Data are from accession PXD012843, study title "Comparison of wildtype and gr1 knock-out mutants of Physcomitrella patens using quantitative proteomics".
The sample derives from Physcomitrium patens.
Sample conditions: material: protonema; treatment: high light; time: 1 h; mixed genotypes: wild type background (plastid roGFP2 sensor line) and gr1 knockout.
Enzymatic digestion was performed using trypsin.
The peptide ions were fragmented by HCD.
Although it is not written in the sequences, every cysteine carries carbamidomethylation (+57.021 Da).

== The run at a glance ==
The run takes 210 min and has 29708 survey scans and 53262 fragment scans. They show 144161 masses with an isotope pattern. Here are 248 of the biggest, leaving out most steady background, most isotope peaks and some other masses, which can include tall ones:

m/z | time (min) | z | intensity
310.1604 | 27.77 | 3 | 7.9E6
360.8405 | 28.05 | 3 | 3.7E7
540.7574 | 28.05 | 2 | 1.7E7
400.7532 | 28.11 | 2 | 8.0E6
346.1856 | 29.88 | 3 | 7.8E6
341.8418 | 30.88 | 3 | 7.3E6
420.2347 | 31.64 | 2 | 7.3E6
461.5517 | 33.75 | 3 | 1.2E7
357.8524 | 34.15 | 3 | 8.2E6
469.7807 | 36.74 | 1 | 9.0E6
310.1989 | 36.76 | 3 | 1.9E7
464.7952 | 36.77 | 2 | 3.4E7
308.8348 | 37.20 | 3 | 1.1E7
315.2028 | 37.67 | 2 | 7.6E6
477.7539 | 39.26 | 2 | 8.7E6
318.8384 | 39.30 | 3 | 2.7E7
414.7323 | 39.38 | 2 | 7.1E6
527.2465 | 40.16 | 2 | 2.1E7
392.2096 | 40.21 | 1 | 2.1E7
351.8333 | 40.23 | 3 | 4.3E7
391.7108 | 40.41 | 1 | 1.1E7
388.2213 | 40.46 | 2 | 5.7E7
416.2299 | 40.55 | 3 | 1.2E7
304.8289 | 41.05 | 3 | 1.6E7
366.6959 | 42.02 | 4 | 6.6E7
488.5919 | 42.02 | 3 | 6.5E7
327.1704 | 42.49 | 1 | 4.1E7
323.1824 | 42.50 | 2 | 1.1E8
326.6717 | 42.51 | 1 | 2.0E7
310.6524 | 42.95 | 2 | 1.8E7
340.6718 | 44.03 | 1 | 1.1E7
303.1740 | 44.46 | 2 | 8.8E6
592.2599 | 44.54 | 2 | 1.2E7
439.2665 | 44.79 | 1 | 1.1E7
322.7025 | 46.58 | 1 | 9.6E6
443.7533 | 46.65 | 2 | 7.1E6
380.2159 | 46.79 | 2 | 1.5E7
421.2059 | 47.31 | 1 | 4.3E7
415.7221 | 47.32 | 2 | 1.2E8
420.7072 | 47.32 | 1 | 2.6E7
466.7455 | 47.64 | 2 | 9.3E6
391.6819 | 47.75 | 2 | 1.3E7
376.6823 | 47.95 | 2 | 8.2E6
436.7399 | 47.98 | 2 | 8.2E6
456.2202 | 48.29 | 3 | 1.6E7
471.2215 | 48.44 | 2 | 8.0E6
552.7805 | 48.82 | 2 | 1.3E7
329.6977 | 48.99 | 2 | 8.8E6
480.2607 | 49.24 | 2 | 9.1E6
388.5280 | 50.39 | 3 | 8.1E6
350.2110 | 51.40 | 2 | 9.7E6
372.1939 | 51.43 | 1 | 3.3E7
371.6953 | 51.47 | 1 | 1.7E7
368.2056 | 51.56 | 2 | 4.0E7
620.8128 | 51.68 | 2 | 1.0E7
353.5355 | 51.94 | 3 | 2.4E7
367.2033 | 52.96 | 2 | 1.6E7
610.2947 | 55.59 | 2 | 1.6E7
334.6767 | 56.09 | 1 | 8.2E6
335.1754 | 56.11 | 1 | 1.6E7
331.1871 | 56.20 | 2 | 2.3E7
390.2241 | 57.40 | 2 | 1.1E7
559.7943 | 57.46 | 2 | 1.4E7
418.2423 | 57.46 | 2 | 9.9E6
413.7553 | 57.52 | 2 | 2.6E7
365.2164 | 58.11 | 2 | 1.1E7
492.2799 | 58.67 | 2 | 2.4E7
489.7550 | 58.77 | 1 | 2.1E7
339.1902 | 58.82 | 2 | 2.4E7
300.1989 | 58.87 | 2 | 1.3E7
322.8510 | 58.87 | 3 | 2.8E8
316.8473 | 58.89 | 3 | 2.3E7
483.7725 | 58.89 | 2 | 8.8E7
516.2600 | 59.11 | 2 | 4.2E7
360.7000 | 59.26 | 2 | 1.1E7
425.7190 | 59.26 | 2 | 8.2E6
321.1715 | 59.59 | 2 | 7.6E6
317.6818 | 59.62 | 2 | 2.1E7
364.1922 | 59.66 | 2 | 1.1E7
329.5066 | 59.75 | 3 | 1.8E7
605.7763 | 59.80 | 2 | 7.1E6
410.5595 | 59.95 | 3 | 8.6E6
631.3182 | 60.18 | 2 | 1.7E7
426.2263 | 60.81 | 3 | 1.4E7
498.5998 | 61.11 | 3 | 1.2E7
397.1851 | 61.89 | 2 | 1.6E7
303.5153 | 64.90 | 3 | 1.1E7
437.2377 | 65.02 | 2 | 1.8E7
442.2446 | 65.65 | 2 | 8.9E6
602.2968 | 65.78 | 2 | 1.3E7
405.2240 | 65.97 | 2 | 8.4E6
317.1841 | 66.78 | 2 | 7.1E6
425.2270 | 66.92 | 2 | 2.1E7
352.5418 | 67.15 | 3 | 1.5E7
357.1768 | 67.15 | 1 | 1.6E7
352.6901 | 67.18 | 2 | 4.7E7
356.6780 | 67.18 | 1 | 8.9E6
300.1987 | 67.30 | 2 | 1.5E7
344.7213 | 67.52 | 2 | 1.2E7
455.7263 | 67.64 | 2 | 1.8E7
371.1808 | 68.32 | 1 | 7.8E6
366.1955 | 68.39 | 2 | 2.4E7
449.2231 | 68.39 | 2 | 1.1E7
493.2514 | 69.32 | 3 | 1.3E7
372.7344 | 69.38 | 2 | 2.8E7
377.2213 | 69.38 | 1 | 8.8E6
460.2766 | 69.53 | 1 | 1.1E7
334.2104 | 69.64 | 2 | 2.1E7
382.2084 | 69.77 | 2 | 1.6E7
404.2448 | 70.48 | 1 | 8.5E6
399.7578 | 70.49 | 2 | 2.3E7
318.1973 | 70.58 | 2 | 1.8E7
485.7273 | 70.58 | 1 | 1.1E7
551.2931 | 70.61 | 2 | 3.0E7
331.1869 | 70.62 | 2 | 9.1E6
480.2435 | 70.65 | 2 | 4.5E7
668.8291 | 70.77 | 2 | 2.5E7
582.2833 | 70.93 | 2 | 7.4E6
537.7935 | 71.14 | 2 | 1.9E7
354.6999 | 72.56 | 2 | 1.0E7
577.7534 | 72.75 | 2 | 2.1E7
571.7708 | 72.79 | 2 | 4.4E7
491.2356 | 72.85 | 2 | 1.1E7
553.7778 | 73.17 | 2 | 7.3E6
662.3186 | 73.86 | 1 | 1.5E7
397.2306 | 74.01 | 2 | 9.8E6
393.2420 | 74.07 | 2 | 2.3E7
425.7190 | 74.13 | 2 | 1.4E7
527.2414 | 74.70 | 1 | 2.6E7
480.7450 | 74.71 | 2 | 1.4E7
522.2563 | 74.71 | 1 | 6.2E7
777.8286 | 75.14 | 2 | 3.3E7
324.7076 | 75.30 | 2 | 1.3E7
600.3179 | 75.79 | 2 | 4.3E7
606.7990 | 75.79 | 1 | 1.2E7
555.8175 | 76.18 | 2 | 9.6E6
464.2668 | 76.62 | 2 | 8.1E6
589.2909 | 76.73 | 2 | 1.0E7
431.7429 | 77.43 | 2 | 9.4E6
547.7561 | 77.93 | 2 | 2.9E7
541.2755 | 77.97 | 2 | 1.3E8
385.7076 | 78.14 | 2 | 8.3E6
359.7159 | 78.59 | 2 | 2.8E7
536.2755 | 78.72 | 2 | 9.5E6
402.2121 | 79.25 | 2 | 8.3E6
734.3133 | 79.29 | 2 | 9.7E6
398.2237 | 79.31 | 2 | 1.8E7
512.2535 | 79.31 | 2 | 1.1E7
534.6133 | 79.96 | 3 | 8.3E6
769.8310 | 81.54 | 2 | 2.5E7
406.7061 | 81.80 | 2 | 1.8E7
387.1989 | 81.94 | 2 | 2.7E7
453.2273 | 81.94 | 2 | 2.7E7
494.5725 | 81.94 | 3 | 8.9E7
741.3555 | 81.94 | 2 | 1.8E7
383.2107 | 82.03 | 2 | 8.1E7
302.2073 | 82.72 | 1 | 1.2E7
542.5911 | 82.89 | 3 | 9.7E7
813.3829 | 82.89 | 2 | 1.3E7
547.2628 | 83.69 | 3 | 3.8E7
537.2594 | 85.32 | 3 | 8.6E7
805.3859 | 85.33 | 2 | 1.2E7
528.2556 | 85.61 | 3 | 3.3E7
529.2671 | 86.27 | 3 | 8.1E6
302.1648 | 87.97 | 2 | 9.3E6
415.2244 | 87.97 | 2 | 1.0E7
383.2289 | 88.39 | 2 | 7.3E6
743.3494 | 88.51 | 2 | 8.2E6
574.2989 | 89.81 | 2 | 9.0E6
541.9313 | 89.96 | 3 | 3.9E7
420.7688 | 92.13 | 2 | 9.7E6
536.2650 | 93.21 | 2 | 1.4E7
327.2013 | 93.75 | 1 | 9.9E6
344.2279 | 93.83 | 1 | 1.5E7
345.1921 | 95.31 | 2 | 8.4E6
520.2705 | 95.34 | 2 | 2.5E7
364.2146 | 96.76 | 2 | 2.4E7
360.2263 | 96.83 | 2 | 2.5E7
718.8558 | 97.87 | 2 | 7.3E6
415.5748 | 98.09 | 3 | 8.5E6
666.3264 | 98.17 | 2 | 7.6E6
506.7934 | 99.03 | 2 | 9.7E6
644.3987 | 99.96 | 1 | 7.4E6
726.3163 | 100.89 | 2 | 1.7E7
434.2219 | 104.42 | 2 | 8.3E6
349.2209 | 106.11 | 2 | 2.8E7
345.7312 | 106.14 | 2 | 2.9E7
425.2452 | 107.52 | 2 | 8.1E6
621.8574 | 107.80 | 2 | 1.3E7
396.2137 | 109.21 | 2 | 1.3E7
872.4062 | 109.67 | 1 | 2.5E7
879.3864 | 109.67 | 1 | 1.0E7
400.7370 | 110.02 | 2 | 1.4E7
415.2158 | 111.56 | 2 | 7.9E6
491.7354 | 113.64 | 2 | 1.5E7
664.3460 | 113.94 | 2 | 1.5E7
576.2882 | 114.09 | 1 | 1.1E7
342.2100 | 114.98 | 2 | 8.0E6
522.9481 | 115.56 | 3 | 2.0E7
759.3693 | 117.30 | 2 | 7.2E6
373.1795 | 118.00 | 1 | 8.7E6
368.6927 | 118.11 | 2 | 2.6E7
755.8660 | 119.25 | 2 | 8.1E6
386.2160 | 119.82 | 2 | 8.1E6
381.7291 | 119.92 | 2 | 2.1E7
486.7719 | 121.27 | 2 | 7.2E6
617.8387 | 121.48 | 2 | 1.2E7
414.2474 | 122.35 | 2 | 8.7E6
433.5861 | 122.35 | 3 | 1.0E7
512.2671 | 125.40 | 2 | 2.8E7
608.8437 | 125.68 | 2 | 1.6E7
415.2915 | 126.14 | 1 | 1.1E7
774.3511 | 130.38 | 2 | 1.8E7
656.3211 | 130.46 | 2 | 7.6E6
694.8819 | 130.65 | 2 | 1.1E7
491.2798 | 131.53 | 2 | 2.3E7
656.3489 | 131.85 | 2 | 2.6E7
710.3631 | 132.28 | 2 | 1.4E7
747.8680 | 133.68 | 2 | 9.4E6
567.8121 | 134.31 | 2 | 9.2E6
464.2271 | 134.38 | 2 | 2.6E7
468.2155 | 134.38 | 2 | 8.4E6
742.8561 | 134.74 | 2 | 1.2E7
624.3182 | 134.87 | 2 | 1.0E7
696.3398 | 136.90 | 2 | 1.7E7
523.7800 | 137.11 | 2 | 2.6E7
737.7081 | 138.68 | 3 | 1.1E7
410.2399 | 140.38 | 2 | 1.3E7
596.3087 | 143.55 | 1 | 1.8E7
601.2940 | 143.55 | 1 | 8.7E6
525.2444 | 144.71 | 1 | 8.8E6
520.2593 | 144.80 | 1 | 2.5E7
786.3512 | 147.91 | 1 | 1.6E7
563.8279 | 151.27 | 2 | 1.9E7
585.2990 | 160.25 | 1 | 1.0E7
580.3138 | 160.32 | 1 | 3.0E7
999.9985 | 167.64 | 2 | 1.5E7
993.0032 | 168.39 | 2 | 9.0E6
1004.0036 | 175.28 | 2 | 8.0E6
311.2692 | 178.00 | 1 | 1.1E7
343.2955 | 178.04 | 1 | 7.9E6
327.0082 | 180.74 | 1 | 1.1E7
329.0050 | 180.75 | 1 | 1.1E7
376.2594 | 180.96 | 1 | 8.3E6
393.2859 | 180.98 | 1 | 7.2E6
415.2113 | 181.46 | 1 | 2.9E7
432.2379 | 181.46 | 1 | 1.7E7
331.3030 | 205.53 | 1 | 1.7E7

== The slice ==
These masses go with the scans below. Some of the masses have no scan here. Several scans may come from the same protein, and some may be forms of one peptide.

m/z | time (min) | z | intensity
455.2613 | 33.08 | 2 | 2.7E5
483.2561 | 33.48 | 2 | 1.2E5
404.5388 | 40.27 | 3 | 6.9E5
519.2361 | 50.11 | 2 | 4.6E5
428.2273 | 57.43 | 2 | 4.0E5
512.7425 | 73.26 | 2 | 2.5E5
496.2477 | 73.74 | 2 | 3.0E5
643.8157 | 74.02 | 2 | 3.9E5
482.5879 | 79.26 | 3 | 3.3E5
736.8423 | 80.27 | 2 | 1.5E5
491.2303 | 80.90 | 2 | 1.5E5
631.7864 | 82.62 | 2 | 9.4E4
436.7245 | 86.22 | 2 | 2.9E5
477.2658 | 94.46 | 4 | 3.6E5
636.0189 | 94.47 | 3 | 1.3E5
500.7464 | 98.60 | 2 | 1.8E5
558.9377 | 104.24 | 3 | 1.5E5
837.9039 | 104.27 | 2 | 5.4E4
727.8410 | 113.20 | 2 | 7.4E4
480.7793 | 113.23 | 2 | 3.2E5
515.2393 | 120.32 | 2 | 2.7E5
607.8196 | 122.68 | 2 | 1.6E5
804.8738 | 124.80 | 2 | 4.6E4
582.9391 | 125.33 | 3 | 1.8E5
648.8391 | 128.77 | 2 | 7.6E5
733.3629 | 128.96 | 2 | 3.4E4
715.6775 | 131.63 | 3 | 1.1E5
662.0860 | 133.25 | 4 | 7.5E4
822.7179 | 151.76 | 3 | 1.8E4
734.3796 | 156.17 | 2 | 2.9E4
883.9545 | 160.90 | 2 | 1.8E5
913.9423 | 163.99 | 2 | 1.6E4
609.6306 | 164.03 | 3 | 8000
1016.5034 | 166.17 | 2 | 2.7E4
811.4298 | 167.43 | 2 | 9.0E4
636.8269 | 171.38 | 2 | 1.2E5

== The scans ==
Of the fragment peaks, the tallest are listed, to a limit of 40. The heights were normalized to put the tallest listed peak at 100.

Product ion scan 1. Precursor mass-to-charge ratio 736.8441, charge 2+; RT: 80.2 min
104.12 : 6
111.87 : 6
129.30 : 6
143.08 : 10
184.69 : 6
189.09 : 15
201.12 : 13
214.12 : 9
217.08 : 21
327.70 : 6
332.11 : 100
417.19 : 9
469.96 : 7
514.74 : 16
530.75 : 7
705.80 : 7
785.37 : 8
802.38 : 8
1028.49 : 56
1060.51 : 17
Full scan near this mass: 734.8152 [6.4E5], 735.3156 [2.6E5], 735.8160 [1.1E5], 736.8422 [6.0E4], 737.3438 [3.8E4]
What each peak is: a2+ = 189.09; b2+ = 217.08; b3+ = 332.11; y9++ = 514.74; y7-NH3+ = 785.37; y7+ = 802.38; y9+ = 1028.49
Interpretation: SEDIPETNDEPVK (0.90)
Protein: Protein disulfide-isomerase (LOC112284935, A9U0W2)

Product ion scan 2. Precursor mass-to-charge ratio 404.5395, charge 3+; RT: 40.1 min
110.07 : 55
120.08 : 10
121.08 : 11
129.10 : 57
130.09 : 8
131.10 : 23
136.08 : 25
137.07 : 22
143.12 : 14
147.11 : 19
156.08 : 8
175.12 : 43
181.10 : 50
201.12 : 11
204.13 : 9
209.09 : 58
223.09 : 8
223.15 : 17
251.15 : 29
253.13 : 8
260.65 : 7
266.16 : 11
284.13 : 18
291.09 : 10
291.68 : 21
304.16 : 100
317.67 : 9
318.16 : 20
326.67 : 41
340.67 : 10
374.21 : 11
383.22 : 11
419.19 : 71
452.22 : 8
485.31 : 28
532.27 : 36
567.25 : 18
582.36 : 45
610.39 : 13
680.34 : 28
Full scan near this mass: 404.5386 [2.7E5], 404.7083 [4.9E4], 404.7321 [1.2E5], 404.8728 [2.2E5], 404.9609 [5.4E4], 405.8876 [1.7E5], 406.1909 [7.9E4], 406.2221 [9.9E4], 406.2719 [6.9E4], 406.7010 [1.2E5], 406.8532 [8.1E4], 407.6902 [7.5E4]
What each peak is: H immonium = 110.07; y1+ = 175.12; b2+ = 266.16; b5++ = 284.13; y2+ = 304.16; b6++ = 340.67; y3+ = 419.19; b4+ = 452.22; y4+ = 532.27; b5+ = 567.25; b6+ = 680.34
Interpretation: HKGEDLIDER (0.99)
Protein: Alpha-1,4 glucan phosphorylase (LOC112283731, A0A2K1KEE7)

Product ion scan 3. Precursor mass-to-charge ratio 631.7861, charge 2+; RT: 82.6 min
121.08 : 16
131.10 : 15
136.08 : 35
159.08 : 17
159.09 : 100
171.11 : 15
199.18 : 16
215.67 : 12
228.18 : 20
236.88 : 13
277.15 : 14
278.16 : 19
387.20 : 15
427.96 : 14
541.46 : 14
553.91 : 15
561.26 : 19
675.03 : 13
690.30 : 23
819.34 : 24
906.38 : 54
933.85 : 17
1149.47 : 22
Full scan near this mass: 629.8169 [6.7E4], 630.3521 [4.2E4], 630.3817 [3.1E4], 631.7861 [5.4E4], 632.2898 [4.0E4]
What each peak is: W immonium = 159.09; b2+ = 171.11; y3+ = 387.20; y5+ = 561.26; y6+ = 690.30; y7+ = 819.34; y8+ = 906.38; y10+ = 1149.47
Interpretation: IGWSEESSPDR (0.99)
Protein: Uncharacterized protein (LOC112290690, A0A2K1JLW1)

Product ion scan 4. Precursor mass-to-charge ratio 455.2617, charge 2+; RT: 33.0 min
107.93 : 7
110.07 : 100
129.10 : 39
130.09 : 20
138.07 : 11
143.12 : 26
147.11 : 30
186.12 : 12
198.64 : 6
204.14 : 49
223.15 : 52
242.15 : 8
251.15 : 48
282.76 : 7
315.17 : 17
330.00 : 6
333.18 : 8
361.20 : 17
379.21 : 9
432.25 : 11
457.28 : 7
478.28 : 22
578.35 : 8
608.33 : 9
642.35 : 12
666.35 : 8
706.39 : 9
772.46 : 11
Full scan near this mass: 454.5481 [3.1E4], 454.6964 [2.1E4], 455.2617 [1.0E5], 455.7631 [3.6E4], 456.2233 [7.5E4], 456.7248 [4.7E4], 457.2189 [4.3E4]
What each peak is: H immonium = 110.07; y1-H2O+ = 129.10; y1-NH3+ = 130.09; y1+ = 147.11; y2-H2O+ = 186.12; y2+ = 204.14; a2+ = 223.15; internal LQ = 242.15; b2+ = 251.15; y3-H2O+ = 315.17; y3+ = 333.18; b3-H2O+ = 361.20; b3+ = 379.21; y4+ = 432.25; b4+ = 478.28; y6-NH3+ = 642.35; b6+ = 706.39; y7+ = 772.46
Interpretation: HLQVVEGK (0.99)
Protein: Alpha-1,4 glucan phosphorylase (LOC112283731, A0A2K1KEE7)

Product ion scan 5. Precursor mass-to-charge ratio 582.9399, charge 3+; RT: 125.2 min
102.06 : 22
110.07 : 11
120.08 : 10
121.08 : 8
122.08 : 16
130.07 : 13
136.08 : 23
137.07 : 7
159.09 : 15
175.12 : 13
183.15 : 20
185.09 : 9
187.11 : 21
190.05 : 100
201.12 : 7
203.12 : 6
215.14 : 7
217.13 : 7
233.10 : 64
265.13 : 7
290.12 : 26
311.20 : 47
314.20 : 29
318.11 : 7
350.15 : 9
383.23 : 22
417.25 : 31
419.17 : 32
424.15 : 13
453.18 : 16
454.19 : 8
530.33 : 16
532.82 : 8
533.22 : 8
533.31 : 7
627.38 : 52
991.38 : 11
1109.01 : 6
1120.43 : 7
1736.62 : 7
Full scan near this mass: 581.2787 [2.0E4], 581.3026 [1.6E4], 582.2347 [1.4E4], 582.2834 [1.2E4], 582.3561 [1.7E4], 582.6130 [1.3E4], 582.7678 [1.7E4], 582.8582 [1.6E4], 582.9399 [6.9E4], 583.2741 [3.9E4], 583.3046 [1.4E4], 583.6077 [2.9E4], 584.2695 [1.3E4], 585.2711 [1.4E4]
What each peak is: E immonium = 102.06; H immonium = 110.07; Y immonium = 136.08; y1+ = 175.12; y5++ = 314.20; y3+ = 417.25; y4+ = 530.33; b4+ = 533.22; y5+ = 627.38; b8+ = 991.38; b9+ = 1120.43
Interpretation: TYHMLDDDEPILER (0.90)
Protein: Nucleosome assembly protein (LOC112280406, A0A2K1KTH6)

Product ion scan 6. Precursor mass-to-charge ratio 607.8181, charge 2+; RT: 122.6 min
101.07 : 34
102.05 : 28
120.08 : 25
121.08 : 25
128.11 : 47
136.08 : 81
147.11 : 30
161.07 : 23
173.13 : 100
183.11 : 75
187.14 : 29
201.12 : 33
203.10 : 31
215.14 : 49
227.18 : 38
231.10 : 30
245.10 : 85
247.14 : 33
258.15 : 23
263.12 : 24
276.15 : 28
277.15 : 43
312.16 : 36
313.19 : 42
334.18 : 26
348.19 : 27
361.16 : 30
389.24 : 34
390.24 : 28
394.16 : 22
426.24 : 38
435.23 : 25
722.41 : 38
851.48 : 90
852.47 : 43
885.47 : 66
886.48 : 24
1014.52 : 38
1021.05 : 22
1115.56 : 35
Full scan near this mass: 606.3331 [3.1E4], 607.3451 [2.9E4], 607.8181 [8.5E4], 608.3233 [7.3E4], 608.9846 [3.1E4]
What each peak is: E immonium = 102.05; Y immonium = 136.08; y1+ = 147.11; a2+ = 173.13; b2-H2O+ = 183.11; b2+ = 201.12; y2-H2O+ = 258.15; y2+ = 276.15; b3-H2O+ = 312.16; internal YIG = 334.18; y3+ = 389.24; y6+ = 722.41; y7+ = 885.47; y8+ = 1014.52; y9+ = 1115.56
Interpretation: VTEYIGYLEK (0.99)
Protein: Uncharacterized protein (LOC112290690, A0A2K1JLW1)

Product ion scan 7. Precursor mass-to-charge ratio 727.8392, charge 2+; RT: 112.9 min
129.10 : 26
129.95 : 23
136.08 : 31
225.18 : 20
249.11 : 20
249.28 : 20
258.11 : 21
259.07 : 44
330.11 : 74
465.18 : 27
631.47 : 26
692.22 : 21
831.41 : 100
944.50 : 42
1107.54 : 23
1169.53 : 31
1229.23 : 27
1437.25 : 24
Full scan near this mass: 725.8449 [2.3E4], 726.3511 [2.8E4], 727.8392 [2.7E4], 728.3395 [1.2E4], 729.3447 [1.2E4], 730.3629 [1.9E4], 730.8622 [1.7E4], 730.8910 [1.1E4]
What each peak is: y1-H2O+ = 129.10; Y immonium = 136.08; b2-H2O+ = 259.07; b3-H2O+ = 330.11; y7+ = 831.41; y8+ = 944.50; y9+ = 1107.54
Interpretation: EM[Oxidation]AYIPLDEETK (0.90)
Protein: ADP,ATP carrier protein (LOC112283995, A0A2K1KEY8)

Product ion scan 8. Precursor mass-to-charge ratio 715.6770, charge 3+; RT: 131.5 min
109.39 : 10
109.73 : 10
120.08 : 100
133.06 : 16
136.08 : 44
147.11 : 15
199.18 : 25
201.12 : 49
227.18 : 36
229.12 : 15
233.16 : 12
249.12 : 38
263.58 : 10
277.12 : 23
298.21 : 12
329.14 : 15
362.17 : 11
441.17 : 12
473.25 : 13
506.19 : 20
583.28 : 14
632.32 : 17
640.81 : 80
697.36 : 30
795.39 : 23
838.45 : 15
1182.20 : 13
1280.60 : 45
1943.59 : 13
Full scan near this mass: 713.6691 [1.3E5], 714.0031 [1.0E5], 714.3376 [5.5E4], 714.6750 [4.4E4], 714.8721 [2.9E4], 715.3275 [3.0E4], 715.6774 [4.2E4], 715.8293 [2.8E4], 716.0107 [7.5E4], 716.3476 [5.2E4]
What each peak is: F immonium = 120.08; y1+ = 147.11; y2-NH3+ = 201.12; a2+ = 249.12; b2+ = 277.12; internal NDV = 329.14; internal DVF = 362.17; b4+ = 506.19; y11-H2O++ = 583.28; y12++ = 640.81; y13++ = 697.36; y8+ = 838.45; y12+ = 1280.60
Interpretation: FENDVFLPTDEPHGSIEAK (0.90)
Protein: Uricase (LOC112291670, A2SXS1)

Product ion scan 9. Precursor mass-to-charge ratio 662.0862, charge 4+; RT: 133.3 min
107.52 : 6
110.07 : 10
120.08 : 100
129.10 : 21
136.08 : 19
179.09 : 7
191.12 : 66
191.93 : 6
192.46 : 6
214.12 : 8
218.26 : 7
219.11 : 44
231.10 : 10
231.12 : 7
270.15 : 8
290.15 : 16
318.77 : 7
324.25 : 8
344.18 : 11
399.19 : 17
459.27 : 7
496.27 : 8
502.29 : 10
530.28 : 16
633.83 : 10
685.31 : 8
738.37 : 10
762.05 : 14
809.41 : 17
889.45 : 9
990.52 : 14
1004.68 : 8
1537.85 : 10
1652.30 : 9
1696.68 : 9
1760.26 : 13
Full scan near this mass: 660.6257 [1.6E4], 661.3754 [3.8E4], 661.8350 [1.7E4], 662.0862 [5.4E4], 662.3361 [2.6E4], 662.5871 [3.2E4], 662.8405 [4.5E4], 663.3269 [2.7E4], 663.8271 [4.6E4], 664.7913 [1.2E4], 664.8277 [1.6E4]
What each peak is: F immonium = 120.08; y1-H2O+ = 129.10; Y immonium = 136.08; a2+ = 191.12; internal AAA = 214.12; b2+ = 219.11; internal TE = 231.10; b3+ = 290.15; internal LTE = 344.18; y11++ = 633.83; y20+++ = 738.37; y21+++ = 762.05; y23+++ = 809.41; y8+ = 889.45; y9+ = 990.52
Interpretation: AFAAAADKEEGVAFYLTEDKEVAAK picked at isotope +1 (0.90)
Protein: Protein disulfide-isomerase (LOC112284935, A9U0W2)

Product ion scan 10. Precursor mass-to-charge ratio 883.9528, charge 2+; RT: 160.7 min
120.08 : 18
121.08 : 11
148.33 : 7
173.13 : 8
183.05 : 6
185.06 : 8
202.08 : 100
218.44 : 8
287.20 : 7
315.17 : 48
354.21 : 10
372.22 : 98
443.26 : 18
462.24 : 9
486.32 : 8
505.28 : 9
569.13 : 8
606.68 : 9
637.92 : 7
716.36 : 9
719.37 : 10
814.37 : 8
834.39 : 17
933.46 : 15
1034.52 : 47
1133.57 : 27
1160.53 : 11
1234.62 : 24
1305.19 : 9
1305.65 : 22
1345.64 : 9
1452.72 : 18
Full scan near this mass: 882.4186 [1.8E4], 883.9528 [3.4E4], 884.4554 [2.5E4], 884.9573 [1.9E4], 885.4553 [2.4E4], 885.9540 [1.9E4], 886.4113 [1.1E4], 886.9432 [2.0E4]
What each peak is: F immonium = 120.08; b2-NH3+ = 185.06; b2+ = 202.08; b3+ = 315.17; y4-H2O+ = 354.21; y4+ = 372.22; y5+ = 443.26; b4+ = 462.24; b7-NH3+ = 716.36; y7+ = 719.37; y8+ = 834.39; y9+ = 933.46; y10+ = 1034.52; y11+ = 1133.57; b11-NH3+ = 1160.53; y12+ = 1234.62; y13+ = 1305.65; y14+ = 1452.72
Interpretation: SNIFATVTVDEFAPGAK (0.99)
Protein: Uncharacterized protein (LOC112286994, A9TTQ2)

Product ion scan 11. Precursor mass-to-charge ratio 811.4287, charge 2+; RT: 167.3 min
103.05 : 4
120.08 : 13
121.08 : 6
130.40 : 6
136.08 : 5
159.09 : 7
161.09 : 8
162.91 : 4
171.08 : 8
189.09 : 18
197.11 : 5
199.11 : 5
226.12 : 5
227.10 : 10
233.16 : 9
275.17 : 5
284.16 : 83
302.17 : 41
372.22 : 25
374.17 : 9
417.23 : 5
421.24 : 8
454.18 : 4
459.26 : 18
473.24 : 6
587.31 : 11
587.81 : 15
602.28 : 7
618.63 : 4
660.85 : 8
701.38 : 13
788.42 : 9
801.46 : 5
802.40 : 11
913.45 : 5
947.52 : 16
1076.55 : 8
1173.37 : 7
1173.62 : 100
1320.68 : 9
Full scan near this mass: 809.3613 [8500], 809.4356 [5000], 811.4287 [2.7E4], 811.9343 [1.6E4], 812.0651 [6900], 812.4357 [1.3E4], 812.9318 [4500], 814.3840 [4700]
What each peak is: F immonium = 120.08; a2+ = 161.09; b2-H2O+ = 171.08; b2+ = 189.09; internal PE-CO = 199.11; internal PQ = 226.12; internal PE = 227.10; y2+ = 275.17; b3-H2O+ = 284.16; b3+ = 302.17; y3+ = 372.22; internal FPE = 374.17; y4+ = 459.26; internal PEFV = 473.24; y10++ = 587.31; y10++ iso1 = 587.81; internal PEFVE = 602.28; y11++ = 660.85; y6+ = 701.38; y8+ = 947.52; y9+ = 1076.55; y10+ = 1173.62; y11+ = 1320.68
Interpretation: TSLFPEFVELSPQK (0.99)
Protein: Alpha-1,4 glucan phosphorylase (LOC112283731, A0A2K1KEE7)

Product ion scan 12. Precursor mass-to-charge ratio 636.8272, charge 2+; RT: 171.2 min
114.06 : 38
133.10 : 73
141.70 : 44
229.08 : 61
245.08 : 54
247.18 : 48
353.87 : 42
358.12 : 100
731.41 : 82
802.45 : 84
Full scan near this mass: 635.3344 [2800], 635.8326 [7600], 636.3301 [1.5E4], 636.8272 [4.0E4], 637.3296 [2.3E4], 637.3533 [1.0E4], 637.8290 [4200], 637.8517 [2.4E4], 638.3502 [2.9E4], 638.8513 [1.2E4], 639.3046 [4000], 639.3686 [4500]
What each peak is: b1+ = 114.06; b2+ = 229.08; b3+ = 358.12; y7+ = 731.41; y8+ = 802.45
Interpretation: [Acetyl]-ADELAAATEALR (0.90)
Protein: eIF-4F 25 kDa subunit (LOC112289123, A9S0E0)

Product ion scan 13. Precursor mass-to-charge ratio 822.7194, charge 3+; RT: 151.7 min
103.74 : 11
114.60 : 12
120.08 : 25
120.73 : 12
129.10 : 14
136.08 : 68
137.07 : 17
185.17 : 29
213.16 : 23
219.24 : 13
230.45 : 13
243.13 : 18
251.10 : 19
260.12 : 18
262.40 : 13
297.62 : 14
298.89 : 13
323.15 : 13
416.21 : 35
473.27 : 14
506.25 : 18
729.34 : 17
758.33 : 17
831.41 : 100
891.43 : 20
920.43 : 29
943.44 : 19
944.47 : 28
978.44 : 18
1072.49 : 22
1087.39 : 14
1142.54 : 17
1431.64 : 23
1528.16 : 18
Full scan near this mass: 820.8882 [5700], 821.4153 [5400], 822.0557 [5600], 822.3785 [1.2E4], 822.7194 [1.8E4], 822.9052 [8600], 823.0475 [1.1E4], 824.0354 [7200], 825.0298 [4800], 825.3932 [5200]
What each peak is: F immonium = 120.08; y1-H2O+ = 129.10; Y immonium = 136.08; b2+ = 251.10; y7++ = 416.21; y4+ = 506.25; y7+ = 831.41; y15++ = 920.43
Interpretation: YSLFDPCKEM[Oxidation]AYIPLDEETK picked at isotope +1 (0.60) / another sequence or form (0.40)
Protein: ADP,ATP carrier protein (LOC112283995, A0A2K1KEY8), if the peptide is right

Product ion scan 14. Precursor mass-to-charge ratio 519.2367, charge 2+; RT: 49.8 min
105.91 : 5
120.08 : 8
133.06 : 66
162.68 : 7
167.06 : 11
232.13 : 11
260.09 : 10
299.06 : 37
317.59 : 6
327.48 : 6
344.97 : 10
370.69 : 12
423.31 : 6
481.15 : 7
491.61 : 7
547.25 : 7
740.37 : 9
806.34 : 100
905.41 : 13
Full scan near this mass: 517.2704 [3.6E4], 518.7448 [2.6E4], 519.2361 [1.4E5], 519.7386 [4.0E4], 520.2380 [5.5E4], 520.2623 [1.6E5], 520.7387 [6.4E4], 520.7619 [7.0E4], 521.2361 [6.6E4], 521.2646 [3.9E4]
What each peak is: F immonium = 120.08; y1+ = 133.06; y2+ = 232.13; internal SGD = 260.09; b5+ = 547.25; b8+ = 806.34; b9+ = 905.41
Interpretation: RGEGFSGDVN (0.70) / another sequence or form (0.30)
Protein: Uncharacterized protein (LOC112286994, A9TTQ2), if the peptide is right

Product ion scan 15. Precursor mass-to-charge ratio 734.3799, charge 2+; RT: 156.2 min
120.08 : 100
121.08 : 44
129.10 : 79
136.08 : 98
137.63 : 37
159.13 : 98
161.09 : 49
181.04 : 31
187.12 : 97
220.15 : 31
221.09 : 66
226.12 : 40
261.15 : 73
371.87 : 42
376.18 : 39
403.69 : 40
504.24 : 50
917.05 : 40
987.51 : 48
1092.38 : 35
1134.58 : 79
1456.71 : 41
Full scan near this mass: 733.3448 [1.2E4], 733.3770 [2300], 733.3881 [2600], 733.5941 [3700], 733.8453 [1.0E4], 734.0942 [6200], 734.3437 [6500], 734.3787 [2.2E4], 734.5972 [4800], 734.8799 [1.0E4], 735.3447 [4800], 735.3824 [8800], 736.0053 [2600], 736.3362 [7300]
What each peak is: F immonium = 120.08; y1-H2O+ = 129.10; Y immonium = 136.08; b2+ = 221.09; y2+ = 261.15; y3+ = 376.18; y4+ = 504.24; y8+ = 987.51; y9+ = 1134.58
Interpretation: YGIFEQLIQDNK (0.99)
Protein: Alpha-1,4 glucan phosphorylase (LOC112283731, A0A2K1KEE7)

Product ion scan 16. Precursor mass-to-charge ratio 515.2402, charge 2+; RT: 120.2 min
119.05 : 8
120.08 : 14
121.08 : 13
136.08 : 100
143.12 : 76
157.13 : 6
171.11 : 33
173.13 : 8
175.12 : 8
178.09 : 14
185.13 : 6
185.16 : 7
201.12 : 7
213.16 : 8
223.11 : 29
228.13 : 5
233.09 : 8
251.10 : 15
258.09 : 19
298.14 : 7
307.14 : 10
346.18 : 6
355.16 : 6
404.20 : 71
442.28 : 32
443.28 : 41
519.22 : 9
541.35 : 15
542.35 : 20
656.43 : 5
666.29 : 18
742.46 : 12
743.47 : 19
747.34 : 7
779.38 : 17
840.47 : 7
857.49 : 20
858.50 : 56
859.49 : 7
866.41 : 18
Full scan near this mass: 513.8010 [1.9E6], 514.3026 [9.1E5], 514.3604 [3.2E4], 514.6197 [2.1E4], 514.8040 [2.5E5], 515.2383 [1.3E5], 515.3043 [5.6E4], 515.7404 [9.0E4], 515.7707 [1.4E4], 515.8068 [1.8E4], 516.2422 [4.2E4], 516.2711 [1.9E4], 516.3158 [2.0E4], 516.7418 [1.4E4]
What each peak is: F immonium = 120.08; Y immonium = 136.08; internal SL-CO = 173.13; internal SL = 201.12; a2+ = 223.11; b2-H2O+ = 233.09; b2+ = 251.10; internal PC = 258.09; y2+ = 307.14; b3-H2O+ = 346.18; y3+ = 404.20; y4+ = 519.22; y5+ = 666.29; y6+ = 779.38; y7+ = 866.41
Interpretation: YSLFDPCK (0.99)
Protein: ADP,ATP carrier protein (LOC112283995, A0A2K1KEY8)

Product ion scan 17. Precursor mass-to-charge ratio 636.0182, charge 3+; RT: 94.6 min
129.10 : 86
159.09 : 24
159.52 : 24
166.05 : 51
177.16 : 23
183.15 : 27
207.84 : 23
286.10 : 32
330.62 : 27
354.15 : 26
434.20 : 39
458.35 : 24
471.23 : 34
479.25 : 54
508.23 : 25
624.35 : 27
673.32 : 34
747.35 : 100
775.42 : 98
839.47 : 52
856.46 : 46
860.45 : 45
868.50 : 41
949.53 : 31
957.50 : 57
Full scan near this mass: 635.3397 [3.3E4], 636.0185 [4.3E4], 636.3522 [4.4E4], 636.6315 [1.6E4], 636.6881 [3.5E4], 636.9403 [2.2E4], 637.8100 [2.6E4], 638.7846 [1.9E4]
What each peak is: y8++ = 479.25; y6+ = 747.35; y13++ = 775.42; y14++ = 839.47; y7+ = 860.45; y8+ = 957.50
Interpretation: VEKPRPEIPISENEIR (0.90)
Protein: DNA/RNA-binding protein Alba-like domain-containing protein (LOC112276934, A9RMZ2)

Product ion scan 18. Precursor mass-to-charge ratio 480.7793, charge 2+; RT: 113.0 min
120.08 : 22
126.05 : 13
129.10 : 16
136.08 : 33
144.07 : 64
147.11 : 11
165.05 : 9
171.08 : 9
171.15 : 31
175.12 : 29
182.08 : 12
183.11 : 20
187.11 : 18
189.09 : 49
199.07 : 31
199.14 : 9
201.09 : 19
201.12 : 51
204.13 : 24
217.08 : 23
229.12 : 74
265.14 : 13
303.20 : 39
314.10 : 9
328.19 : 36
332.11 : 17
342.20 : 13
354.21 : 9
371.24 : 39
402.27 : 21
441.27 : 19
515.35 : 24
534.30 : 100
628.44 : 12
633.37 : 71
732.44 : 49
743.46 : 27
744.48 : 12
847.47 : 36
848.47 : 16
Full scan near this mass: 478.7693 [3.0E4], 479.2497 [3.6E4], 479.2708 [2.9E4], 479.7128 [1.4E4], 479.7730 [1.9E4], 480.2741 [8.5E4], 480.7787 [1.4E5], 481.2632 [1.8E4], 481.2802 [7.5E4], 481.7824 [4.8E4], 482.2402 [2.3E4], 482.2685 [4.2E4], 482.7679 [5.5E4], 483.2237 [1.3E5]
What each peak is: Y immonium = 136.08; internal VV-CO = 171.15; y1+ = 175.12; internal VV = 199.14; a2+ = 201.12; b2+ = 229.12; b3+ = 328.19; y3-NH3+ = 354.21; y3+ = 371.24; y4+ = 534.30; y5+ = 633.37; y6+ = 732.44
Interpretation: LDVVYPVR (0.99)
Protein: Alpha-1,4 glucan phosphorylase (LOC112283731, A0A2K1KEE7)

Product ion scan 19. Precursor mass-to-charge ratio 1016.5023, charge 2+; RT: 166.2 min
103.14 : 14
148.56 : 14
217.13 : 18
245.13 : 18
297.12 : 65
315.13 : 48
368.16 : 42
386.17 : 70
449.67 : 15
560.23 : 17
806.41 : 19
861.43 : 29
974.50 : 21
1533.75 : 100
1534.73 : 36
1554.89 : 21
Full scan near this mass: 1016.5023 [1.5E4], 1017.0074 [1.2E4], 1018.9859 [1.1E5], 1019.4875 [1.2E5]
What each peak is: internal PF-CO = 217.13; internal PF = 245.13; b3-H2O+ = 297.12; b3+ = 315.13; b4-H2O+ = 368.16; b4+ = 386.17; internal PFEAD = 560.23; y7+ = 861.43; y13+ = 1533.75
Interpretation: ENAAIPFEADLPEYVEPK (0.90)
Protein: Protein disulfide-isomerase (LOC112284935, A9U0W2)

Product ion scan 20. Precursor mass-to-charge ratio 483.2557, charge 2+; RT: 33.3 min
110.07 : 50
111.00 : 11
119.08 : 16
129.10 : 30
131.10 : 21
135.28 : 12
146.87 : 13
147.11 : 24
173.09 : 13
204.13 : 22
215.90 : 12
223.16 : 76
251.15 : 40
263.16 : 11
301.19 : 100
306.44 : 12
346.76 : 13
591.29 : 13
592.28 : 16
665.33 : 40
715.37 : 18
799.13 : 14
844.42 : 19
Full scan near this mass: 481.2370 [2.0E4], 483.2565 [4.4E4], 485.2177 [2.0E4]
What each peak is: H immonium = 110.07; y1-H2O+ = 129.10; y1+ = 147.11; y2+ = 204.13; a2+ = 223.16; b2+ = 251.15; y3+ = 301.19; b6+ = 665.33; y7+ = 715.37
Interpretation: HIIEGDPGK (0.99)
Protein: UspA domain-containing protein (LOC112290450, A9SXI0)

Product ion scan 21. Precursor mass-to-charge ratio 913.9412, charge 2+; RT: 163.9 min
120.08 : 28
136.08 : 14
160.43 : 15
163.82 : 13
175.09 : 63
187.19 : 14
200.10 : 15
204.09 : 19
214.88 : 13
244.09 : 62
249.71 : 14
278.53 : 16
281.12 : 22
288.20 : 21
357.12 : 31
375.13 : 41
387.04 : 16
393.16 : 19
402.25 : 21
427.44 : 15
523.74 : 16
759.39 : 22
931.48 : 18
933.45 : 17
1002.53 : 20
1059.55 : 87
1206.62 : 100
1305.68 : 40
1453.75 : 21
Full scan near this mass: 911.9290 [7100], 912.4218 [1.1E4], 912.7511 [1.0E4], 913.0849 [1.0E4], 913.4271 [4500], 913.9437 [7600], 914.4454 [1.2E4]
What each peak is: F immonium = 120.08; b2+ = 244.09; y2+ = 288.20; b3-H2O+ = 357.12; b3+ = 375.13; internal NMF = 393.16; y4+ = 402.25; y7+ = 759.39; y9+ = 931.48; y10+ = 1002.53; y11+ = 1059.55; y12+ = 1206.62; y13+ = 1305.68
Interpretation: ENMFVFGATAEEVGGLR (0.99)
Protein: Alpha-1,4 glucan phosphorylase (LOC112283731, A0A2K1KEE7)

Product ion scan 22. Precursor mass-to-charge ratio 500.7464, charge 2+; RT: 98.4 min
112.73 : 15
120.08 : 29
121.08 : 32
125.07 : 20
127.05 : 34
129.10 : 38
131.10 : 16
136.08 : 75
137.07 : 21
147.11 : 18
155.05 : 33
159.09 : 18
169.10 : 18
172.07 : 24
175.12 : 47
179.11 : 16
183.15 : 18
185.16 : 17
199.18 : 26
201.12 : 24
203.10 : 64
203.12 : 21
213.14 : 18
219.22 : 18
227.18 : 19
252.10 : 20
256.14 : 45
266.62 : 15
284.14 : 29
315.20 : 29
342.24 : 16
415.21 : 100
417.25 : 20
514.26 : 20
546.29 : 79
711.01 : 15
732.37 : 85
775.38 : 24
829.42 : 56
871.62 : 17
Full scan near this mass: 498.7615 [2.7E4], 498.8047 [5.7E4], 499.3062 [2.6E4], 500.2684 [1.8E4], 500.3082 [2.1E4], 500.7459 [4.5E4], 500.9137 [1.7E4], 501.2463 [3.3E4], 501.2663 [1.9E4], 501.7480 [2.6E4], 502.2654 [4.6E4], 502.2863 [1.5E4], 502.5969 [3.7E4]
What each peak is: b2-NH3+ = 155.05; W immonium = 159.09; b2+ = 172.07; y1+ = 175.12; b3-NH3+ = 252.10; y6++ = 415.21; y3+ = 417.25; y4+ = 546.29; y5+ = 732.37; y6+ = 829.42
Interpretation: GNPWEIER (0.99)
Protein: Alpha-1,4 glucan phosphorylase (LOC112283731, A0A2K1KEE7)

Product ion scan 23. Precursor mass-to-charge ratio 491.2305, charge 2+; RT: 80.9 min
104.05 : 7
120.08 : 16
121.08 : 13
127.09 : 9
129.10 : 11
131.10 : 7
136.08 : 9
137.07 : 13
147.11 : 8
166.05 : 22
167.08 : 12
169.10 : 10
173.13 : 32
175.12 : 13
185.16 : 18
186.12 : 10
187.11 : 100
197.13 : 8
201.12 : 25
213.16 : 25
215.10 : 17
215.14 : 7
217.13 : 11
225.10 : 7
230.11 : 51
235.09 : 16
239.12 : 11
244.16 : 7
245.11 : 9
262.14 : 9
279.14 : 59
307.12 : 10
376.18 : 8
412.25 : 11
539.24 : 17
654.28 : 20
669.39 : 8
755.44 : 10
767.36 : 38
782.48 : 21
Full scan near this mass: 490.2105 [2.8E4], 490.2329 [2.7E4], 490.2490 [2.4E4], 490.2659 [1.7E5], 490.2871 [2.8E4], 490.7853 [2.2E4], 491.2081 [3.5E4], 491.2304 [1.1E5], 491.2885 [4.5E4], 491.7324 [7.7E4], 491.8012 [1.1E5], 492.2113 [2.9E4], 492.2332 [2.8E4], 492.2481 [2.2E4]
What each peak is: y1-H2O+ = 129.10; Y immonium = 136.08; y1+ = 147.11; a2+ = 187.11; b2+ = 215.10; y2-NH3+ = 245.11; y2+ = 262.14; y3+ = 376.18; y4+ = 539.24; y5+ = 654.28; y6+ = 767.36
Interpretation: DVLDYNDK (0.99)
Protein: eIF-4F 25 kDa subunit (LOC112289123, A9S0E0)

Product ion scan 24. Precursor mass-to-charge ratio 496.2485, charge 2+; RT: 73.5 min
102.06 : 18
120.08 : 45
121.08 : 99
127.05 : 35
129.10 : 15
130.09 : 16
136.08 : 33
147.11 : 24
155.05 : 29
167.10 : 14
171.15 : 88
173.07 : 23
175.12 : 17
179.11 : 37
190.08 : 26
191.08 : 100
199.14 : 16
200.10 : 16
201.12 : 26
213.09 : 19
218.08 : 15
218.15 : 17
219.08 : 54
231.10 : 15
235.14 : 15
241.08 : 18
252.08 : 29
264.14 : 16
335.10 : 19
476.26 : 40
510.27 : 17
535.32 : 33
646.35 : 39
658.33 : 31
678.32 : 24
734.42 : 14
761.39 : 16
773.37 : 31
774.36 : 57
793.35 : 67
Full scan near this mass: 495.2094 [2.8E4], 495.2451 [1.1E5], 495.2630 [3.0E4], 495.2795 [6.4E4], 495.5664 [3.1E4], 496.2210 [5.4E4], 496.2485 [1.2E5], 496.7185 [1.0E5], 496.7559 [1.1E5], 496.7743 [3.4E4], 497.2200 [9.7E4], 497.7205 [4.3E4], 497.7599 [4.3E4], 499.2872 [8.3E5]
What each peak is: E immonium = 102.06; a2+ = 171.15; y1+ = 175.12; b2+ = 199.14; y5+ = 678.32; y6+ = 793.35
Interpretation: VVDWTESR (0.75) / another sequence or form (0.25)
Protein: Uncharacterized protein (LOC112290690, A0A2K1JLW1), if the peptide is right

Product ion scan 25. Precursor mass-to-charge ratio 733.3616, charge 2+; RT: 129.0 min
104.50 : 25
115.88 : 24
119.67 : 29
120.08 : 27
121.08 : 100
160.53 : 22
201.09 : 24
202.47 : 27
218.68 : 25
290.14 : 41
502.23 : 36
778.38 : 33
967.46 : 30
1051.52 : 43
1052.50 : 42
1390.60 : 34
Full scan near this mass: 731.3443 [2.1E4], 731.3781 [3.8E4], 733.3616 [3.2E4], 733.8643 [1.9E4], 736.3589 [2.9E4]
What each peak is: b2+ = 201.09; y2+ = 290.14; y4+ = 502.23; y6+ = 778.38; y9+ = 1051.52
Interpretation: AETISSVLYPDDR (0.90)
Protein: a variant or close relative of Alpha-1,4 glucan phosphorylase (LOC112283731, A0A2K1KEE7)

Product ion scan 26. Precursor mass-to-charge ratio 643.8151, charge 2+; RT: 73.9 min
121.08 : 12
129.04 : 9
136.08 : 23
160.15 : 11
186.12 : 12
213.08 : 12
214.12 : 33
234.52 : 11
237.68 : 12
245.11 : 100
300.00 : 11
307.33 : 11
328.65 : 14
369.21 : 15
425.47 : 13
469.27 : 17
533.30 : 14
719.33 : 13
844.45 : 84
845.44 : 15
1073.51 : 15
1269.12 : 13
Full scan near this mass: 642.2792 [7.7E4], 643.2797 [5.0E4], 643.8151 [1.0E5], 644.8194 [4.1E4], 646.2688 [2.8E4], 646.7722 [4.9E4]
What each peak is: a2+ = 186.12; b2+ = 214.12; y5+ = 533.30; y8+ = 844.45; y10+ = 1073.51
Interpretation: VNNDPDVGDTLK (0.90)
Protein: Alpha-1,4 glucan phosphorylase (LOC112283731, A0A2K1KEE7)

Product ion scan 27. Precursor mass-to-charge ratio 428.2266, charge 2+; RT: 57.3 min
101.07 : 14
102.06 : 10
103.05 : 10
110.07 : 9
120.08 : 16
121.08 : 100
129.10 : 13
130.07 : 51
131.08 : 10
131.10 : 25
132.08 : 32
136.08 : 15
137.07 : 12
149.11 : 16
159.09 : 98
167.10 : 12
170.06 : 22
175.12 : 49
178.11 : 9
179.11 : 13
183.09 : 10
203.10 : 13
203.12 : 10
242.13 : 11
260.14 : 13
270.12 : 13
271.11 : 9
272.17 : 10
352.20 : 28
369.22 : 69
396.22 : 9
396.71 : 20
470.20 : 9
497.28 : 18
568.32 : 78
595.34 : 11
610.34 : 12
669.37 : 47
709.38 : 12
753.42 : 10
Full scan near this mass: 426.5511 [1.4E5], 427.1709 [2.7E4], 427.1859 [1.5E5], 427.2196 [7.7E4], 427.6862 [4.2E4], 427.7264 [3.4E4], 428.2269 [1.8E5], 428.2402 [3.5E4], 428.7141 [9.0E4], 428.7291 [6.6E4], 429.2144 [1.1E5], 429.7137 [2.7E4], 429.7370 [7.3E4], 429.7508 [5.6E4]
What each peak is: Q immonium = 101.07; W immonium = 159.09; y1+ = 175.12; a2+ = 260.14; b2-H2O+ = 270.12; y2+ = 272.17; y3-NH3+ = 352.20; y3+ = 369.22; b4-NH3+ = 470.20; y4+ = 497.28; y5+ = 568.32; y6+ = 669.37
Interpretation: WTAQPPR (0.99)
Protein: eIF-4F 25 kDa subunit (LOC112289123, A9S0E0)

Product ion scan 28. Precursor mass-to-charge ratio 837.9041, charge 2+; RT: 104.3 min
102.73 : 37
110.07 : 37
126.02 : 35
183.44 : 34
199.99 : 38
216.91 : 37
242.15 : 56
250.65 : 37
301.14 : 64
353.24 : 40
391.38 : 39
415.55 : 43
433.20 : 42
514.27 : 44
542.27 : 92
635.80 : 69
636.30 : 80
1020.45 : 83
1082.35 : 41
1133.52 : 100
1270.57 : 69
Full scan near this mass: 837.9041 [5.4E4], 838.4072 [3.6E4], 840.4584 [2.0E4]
What each peak is: H immonium = 110.07; b3+ = 242.15; y3+ = 433.20; b5+ = 542.27; y10++ = 635.80; y10++ iso1 = 636.30; y8+ = 1020.45; y9+ = 1133.52; y10+ = 1270.57
Interpretation: ALGYHLEETVEEER (0.90)
Protein: Alpha-1,4 glucan phosphorylase (LOC112283731, A0A2K1KEE7)

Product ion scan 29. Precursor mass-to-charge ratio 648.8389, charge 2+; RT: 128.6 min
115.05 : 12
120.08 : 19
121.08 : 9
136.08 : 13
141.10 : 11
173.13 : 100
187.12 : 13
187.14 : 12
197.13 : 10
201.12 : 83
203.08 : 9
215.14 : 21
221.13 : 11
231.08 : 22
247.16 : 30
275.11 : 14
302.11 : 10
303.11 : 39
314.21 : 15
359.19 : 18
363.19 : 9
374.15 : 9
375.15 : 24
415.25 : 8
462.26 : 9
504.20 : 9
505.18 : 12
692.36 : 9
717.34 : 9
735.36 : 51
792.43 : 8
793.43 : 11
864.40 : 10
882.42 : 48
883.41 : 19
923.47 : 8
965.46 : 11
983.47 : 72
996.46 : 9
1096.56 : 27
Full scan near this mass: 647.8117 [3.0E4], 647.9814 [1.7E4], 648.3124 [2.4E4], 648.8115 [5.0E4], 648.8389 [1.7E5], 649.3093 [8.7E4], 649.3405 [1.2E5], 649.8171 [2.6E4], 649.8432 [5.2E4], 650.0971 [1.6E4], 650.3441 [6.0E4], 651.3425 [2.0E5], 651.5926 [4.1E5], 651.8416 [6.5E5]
What each peak is: F immonium = 120.08; a2+ = 173.13; internal IT-CO = 187.14; internal IT-H2O = 197.13; b2+ = 201.12; internal IT = 215.14; b3+ = 314.21; y3+ = 363.19; b4+ = 415.25; y4+ = 462.26; y7-H2O+ = 717.34; y7+ = 735.36; y8+ = 882.42; y9-H2O+ = 965.46; y9+ = 983.47; y10+ = 1096.56
Interpretation: SLITFSGEVDTK (0.99)
Protein: Uncharacterized protein (LOC112286994, A9TTQ2)

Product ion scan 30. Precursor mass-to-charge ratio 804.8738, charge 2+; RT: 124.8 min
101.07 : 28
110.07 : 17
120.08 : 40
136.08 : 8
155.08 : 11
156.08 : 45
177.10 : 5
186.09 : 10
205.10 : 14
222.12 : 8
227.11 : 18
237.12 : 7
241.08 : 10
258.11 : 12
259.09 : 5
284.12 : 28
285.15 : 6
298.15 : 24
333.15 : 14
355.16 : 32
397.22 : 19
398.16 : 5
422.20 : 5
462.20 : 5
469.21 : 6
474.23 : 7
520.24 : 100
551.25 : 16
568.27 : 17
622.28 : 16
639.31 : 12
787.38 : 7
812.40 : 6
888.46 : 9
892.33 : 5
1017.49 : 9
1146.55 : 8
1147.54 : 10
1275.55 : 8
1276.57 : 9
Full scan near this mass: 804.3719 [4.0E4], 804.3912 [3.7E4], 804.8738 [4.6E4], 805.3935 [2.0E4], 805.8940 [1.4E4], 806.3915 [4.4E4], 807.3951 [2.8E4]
What each peak is: no ion series assigned
Interpretation: unassigned

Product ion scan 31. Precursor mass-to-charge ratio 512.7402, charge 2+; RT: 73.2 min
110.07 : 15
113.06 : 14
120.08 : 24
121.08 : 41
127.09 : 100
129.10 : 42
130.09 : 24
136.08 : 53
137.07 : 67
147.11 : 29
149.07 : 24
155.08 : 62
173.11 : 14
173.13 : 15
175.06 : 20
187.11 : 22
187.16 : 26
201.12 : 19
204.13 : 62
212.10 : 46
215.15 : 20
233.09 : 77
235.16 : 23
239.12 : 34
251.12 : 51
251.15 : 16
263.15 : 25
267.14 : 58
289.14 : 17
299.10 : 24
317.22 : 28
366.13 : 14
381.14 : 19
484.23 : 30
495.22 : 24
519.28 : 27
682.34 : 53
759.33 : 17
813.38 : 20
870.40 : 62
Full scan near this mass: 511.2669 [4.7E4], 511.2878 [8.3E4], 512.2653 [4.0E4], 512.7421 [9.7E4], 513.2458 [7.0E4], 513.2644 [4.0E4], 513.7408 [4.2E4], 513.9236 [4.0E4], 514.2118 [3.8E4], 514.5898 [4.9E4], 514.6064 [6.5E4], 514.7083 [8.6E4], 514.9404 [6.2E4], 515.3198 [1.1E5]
What each peak is: a2+ = 127.09; y1-H2O+ = 129.10; y1-NH3+ = 130.09; Y immonium = 136.08; b2-H2O+ = 137.07; y1+ = 147.11; b2+ = 155.08; y2-NH3+ = 187.11; y2+ = 204.13; b3+ = 212.10; y3+ = 317.22; internal YSD = 366.13; y9++ = 484.23; y5+ = 519.28; y6+ = 682.34; y7+ = 813.38; y8+ = 870.40
Interpretation: GPGMYSDIGK (0.99)
Protein: Uncharacterized protein (LOC112286994, A9TTQ2)

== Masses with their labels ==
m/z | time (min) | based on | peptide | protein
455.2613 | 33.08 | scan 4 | HLQVVEGK | Alpha-1,4 glucan phosphorylase (A0A2K1KEE7)
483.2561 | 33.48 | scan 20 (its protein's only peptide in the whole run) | HIIEGDPGK | UspA domain-containing protein (A9SXI0) (rests on one peptide)
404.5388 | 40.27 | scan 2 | HKGEDLIDER | Alpha-1,4 glucan phosphorylase (A0A2K1KEE7)
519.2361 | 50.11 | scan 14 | RGEGFSGDVN (uncertain) | Uncharacterized protein (A9TTQ2), if the peptide is right
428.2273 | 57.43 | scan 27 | WTAQPPR | eIF-4F 25 kDa subunit (A9S0E0)
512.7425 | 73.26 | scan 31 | GPGMYSDIGK | Uncharacterized protein (A9TTQ2)
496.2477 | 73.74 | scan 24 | VVDWTESR (uncertain) | Uncharacterized protein (A0A2K1JLW1), if the peptide is right
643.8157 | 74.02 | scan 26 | VNNDPDVGDTLK | Alpha-1,4 glucan phosphorylase (A0A2K1KEE7)
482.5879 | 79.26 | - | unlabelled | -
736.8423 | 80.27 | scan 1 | SEDIPETNDEPVK | Protein disulfide-isomerase (A9U0W2)
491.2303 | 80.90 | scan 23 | DVLDYNDK | eIF-4F 25 kDa subunit (A9S0E0)
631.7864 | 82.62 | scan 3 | IGWSEESSPDR | Uncharacterized protein (A0A2K1JLW1)
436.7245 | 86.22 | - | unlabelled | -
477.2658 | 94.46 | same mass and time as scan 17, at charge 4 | VEKPRPEIPISENEIR | DNA/RNA-binding protein Alba-like domain-containing protein (A9RMZ2)
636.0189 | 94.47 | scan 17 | VEKPRPEIPISENEIR | DNA/RNA-binding protein Alba-like domain-containing protein (A9RMZ2)
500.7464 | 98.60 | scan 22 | GNPWEIER | Alpha-1,4 glucan phosphorylase (A0A2K1KEE7)
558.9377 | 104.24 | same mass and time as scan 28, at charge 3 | ALGYHLEETVEEER | Alpha-1,4 glucan phosphorylase (A0A2K1KEE7)
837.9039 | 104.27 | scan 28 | ALGYHLEETVEEER | Alpha-1,4 glucan phosphorylase (A0A2K1KEE7)
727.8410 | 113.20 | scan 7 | EM[Oxidation]AYIPLDEETK | ADP,ATP carrier protein (A0A2K1KEY8)
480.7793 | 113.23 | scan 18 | LDVVYPVR | Alpha-1,4 glucan phosphorylase (A0A2K1KEE7)
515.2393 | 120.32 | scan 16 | YSLFDPCK | ADP,ATP carrier protein (A0A2K1KEY8)
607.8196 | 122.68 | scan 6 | VTEYIGYLEK | Uncharacterized protein (A0A2K1JLW1)
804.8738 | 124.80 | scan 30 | unlabelled | -
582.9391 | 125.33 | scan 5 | TYHMLDDDEPILER | Nucleosome assembly protein (A0A2K1KTH6)
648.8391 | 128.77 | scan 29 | SLITFSGEVDTK | Uncharacterized protein (A9TTQ2)
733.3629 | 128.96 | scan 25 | AETISSVLYPDDR | a variant or close relative of Alpha-1,4 glucan phosphorylase (A0A2K1KEE7)
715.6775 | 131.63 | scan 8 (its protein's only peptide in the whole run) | FENDVFLPTDEPHGSIEAK | Uricase (A2SXS1) (rests on one peptide)
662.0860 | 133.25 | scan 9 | AFAAAADKEEGVAFYLTEDKEVAAK picked at isotope +1 | Protein disulfide-isomerase (A9U0W2)
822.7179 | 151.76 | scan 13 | YSLFDPCKEM[Oxidation]AYIPLDEETK picked at isotope +1 (uncertain) | ADP,ATP carrier protein (A0A2K1KEY8), if the peptide is right
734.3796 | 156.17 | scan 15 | YGIFEQLIQDNK | Alpha-1,4 glucan phosphorylase (A0A2K1KEE7)
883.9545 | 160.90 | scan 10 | SNIFATVTVDEFAPGAK | Uncharacterized protein (A9TTQ2)
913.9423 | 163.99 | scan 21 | ENMFVFGATAEEVGGLR | Alpha-1,4 glucan phosphorylase (A0A2K1KEE7)
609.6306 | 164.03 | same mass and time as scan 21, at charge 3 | ENMFVFGATAEEVGGLR | Alpha-1,4 glucan phosphorylase (A0A2K1KEE7)
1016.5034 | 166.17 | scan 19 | ENAAIPFEADLPEYVEPK | Protein disulfide-isomerase (A9U0W2)
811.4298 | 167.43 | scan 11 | TSLFPEFVELSPQK | Alpha-1,4 glucan phosphorylase (A0A2K1KEE7)
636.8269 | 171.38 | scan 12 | [Acetyl]-ADELAAATEALR | eIF-4F 25 kDa subunit (A9S0E0)

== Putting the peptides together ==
- Scans 1, 9 and 19: 3 peptides of Protein disulfide-isomerase (LOC112284935, A9U0W2). These scans cover residues 171-195, 355-367 and 470-487 of its 513 residues.
- Scans 2, 4, 11, 15, 18, 21, 22, 25, 26 and 28: 10 peptides of Alpha-1,4 glucan phosphorylase (LOC112283731, A0A2K1KEE7) or of its close relatives.
- Scans 3 and 6: 2 peptides of Uncharacterized protein (LOC112290690, A0A2K1JLW1). These scans cover residues 579-588 and 1673-1683 of its 2275 residues. Scan 24 may belong here too.
- Scans 7 and 16: 2 peptides of ADP,ATP carrier protein (LOC112283995, A0A2K1KEY8). These scans cover residues 519-538 of its 711 residues. Scan 13 may belong here too.
- Scans 10, 29 and 31: 3 peptides of Uncharacterized protein (LOC112286994, A9TTQ2). These scans cover residues 4-13, 75-91 and 249-260 of its 276 residues. Scan 14 may belong here too.
- Scans 12, 23 and 27: 3 peptides of eIF-4F 25 kDa subunit (LOC112289123, A9S0E0). These scans cover residues 2-13, 120-126 and 191-198 of its 220 residues.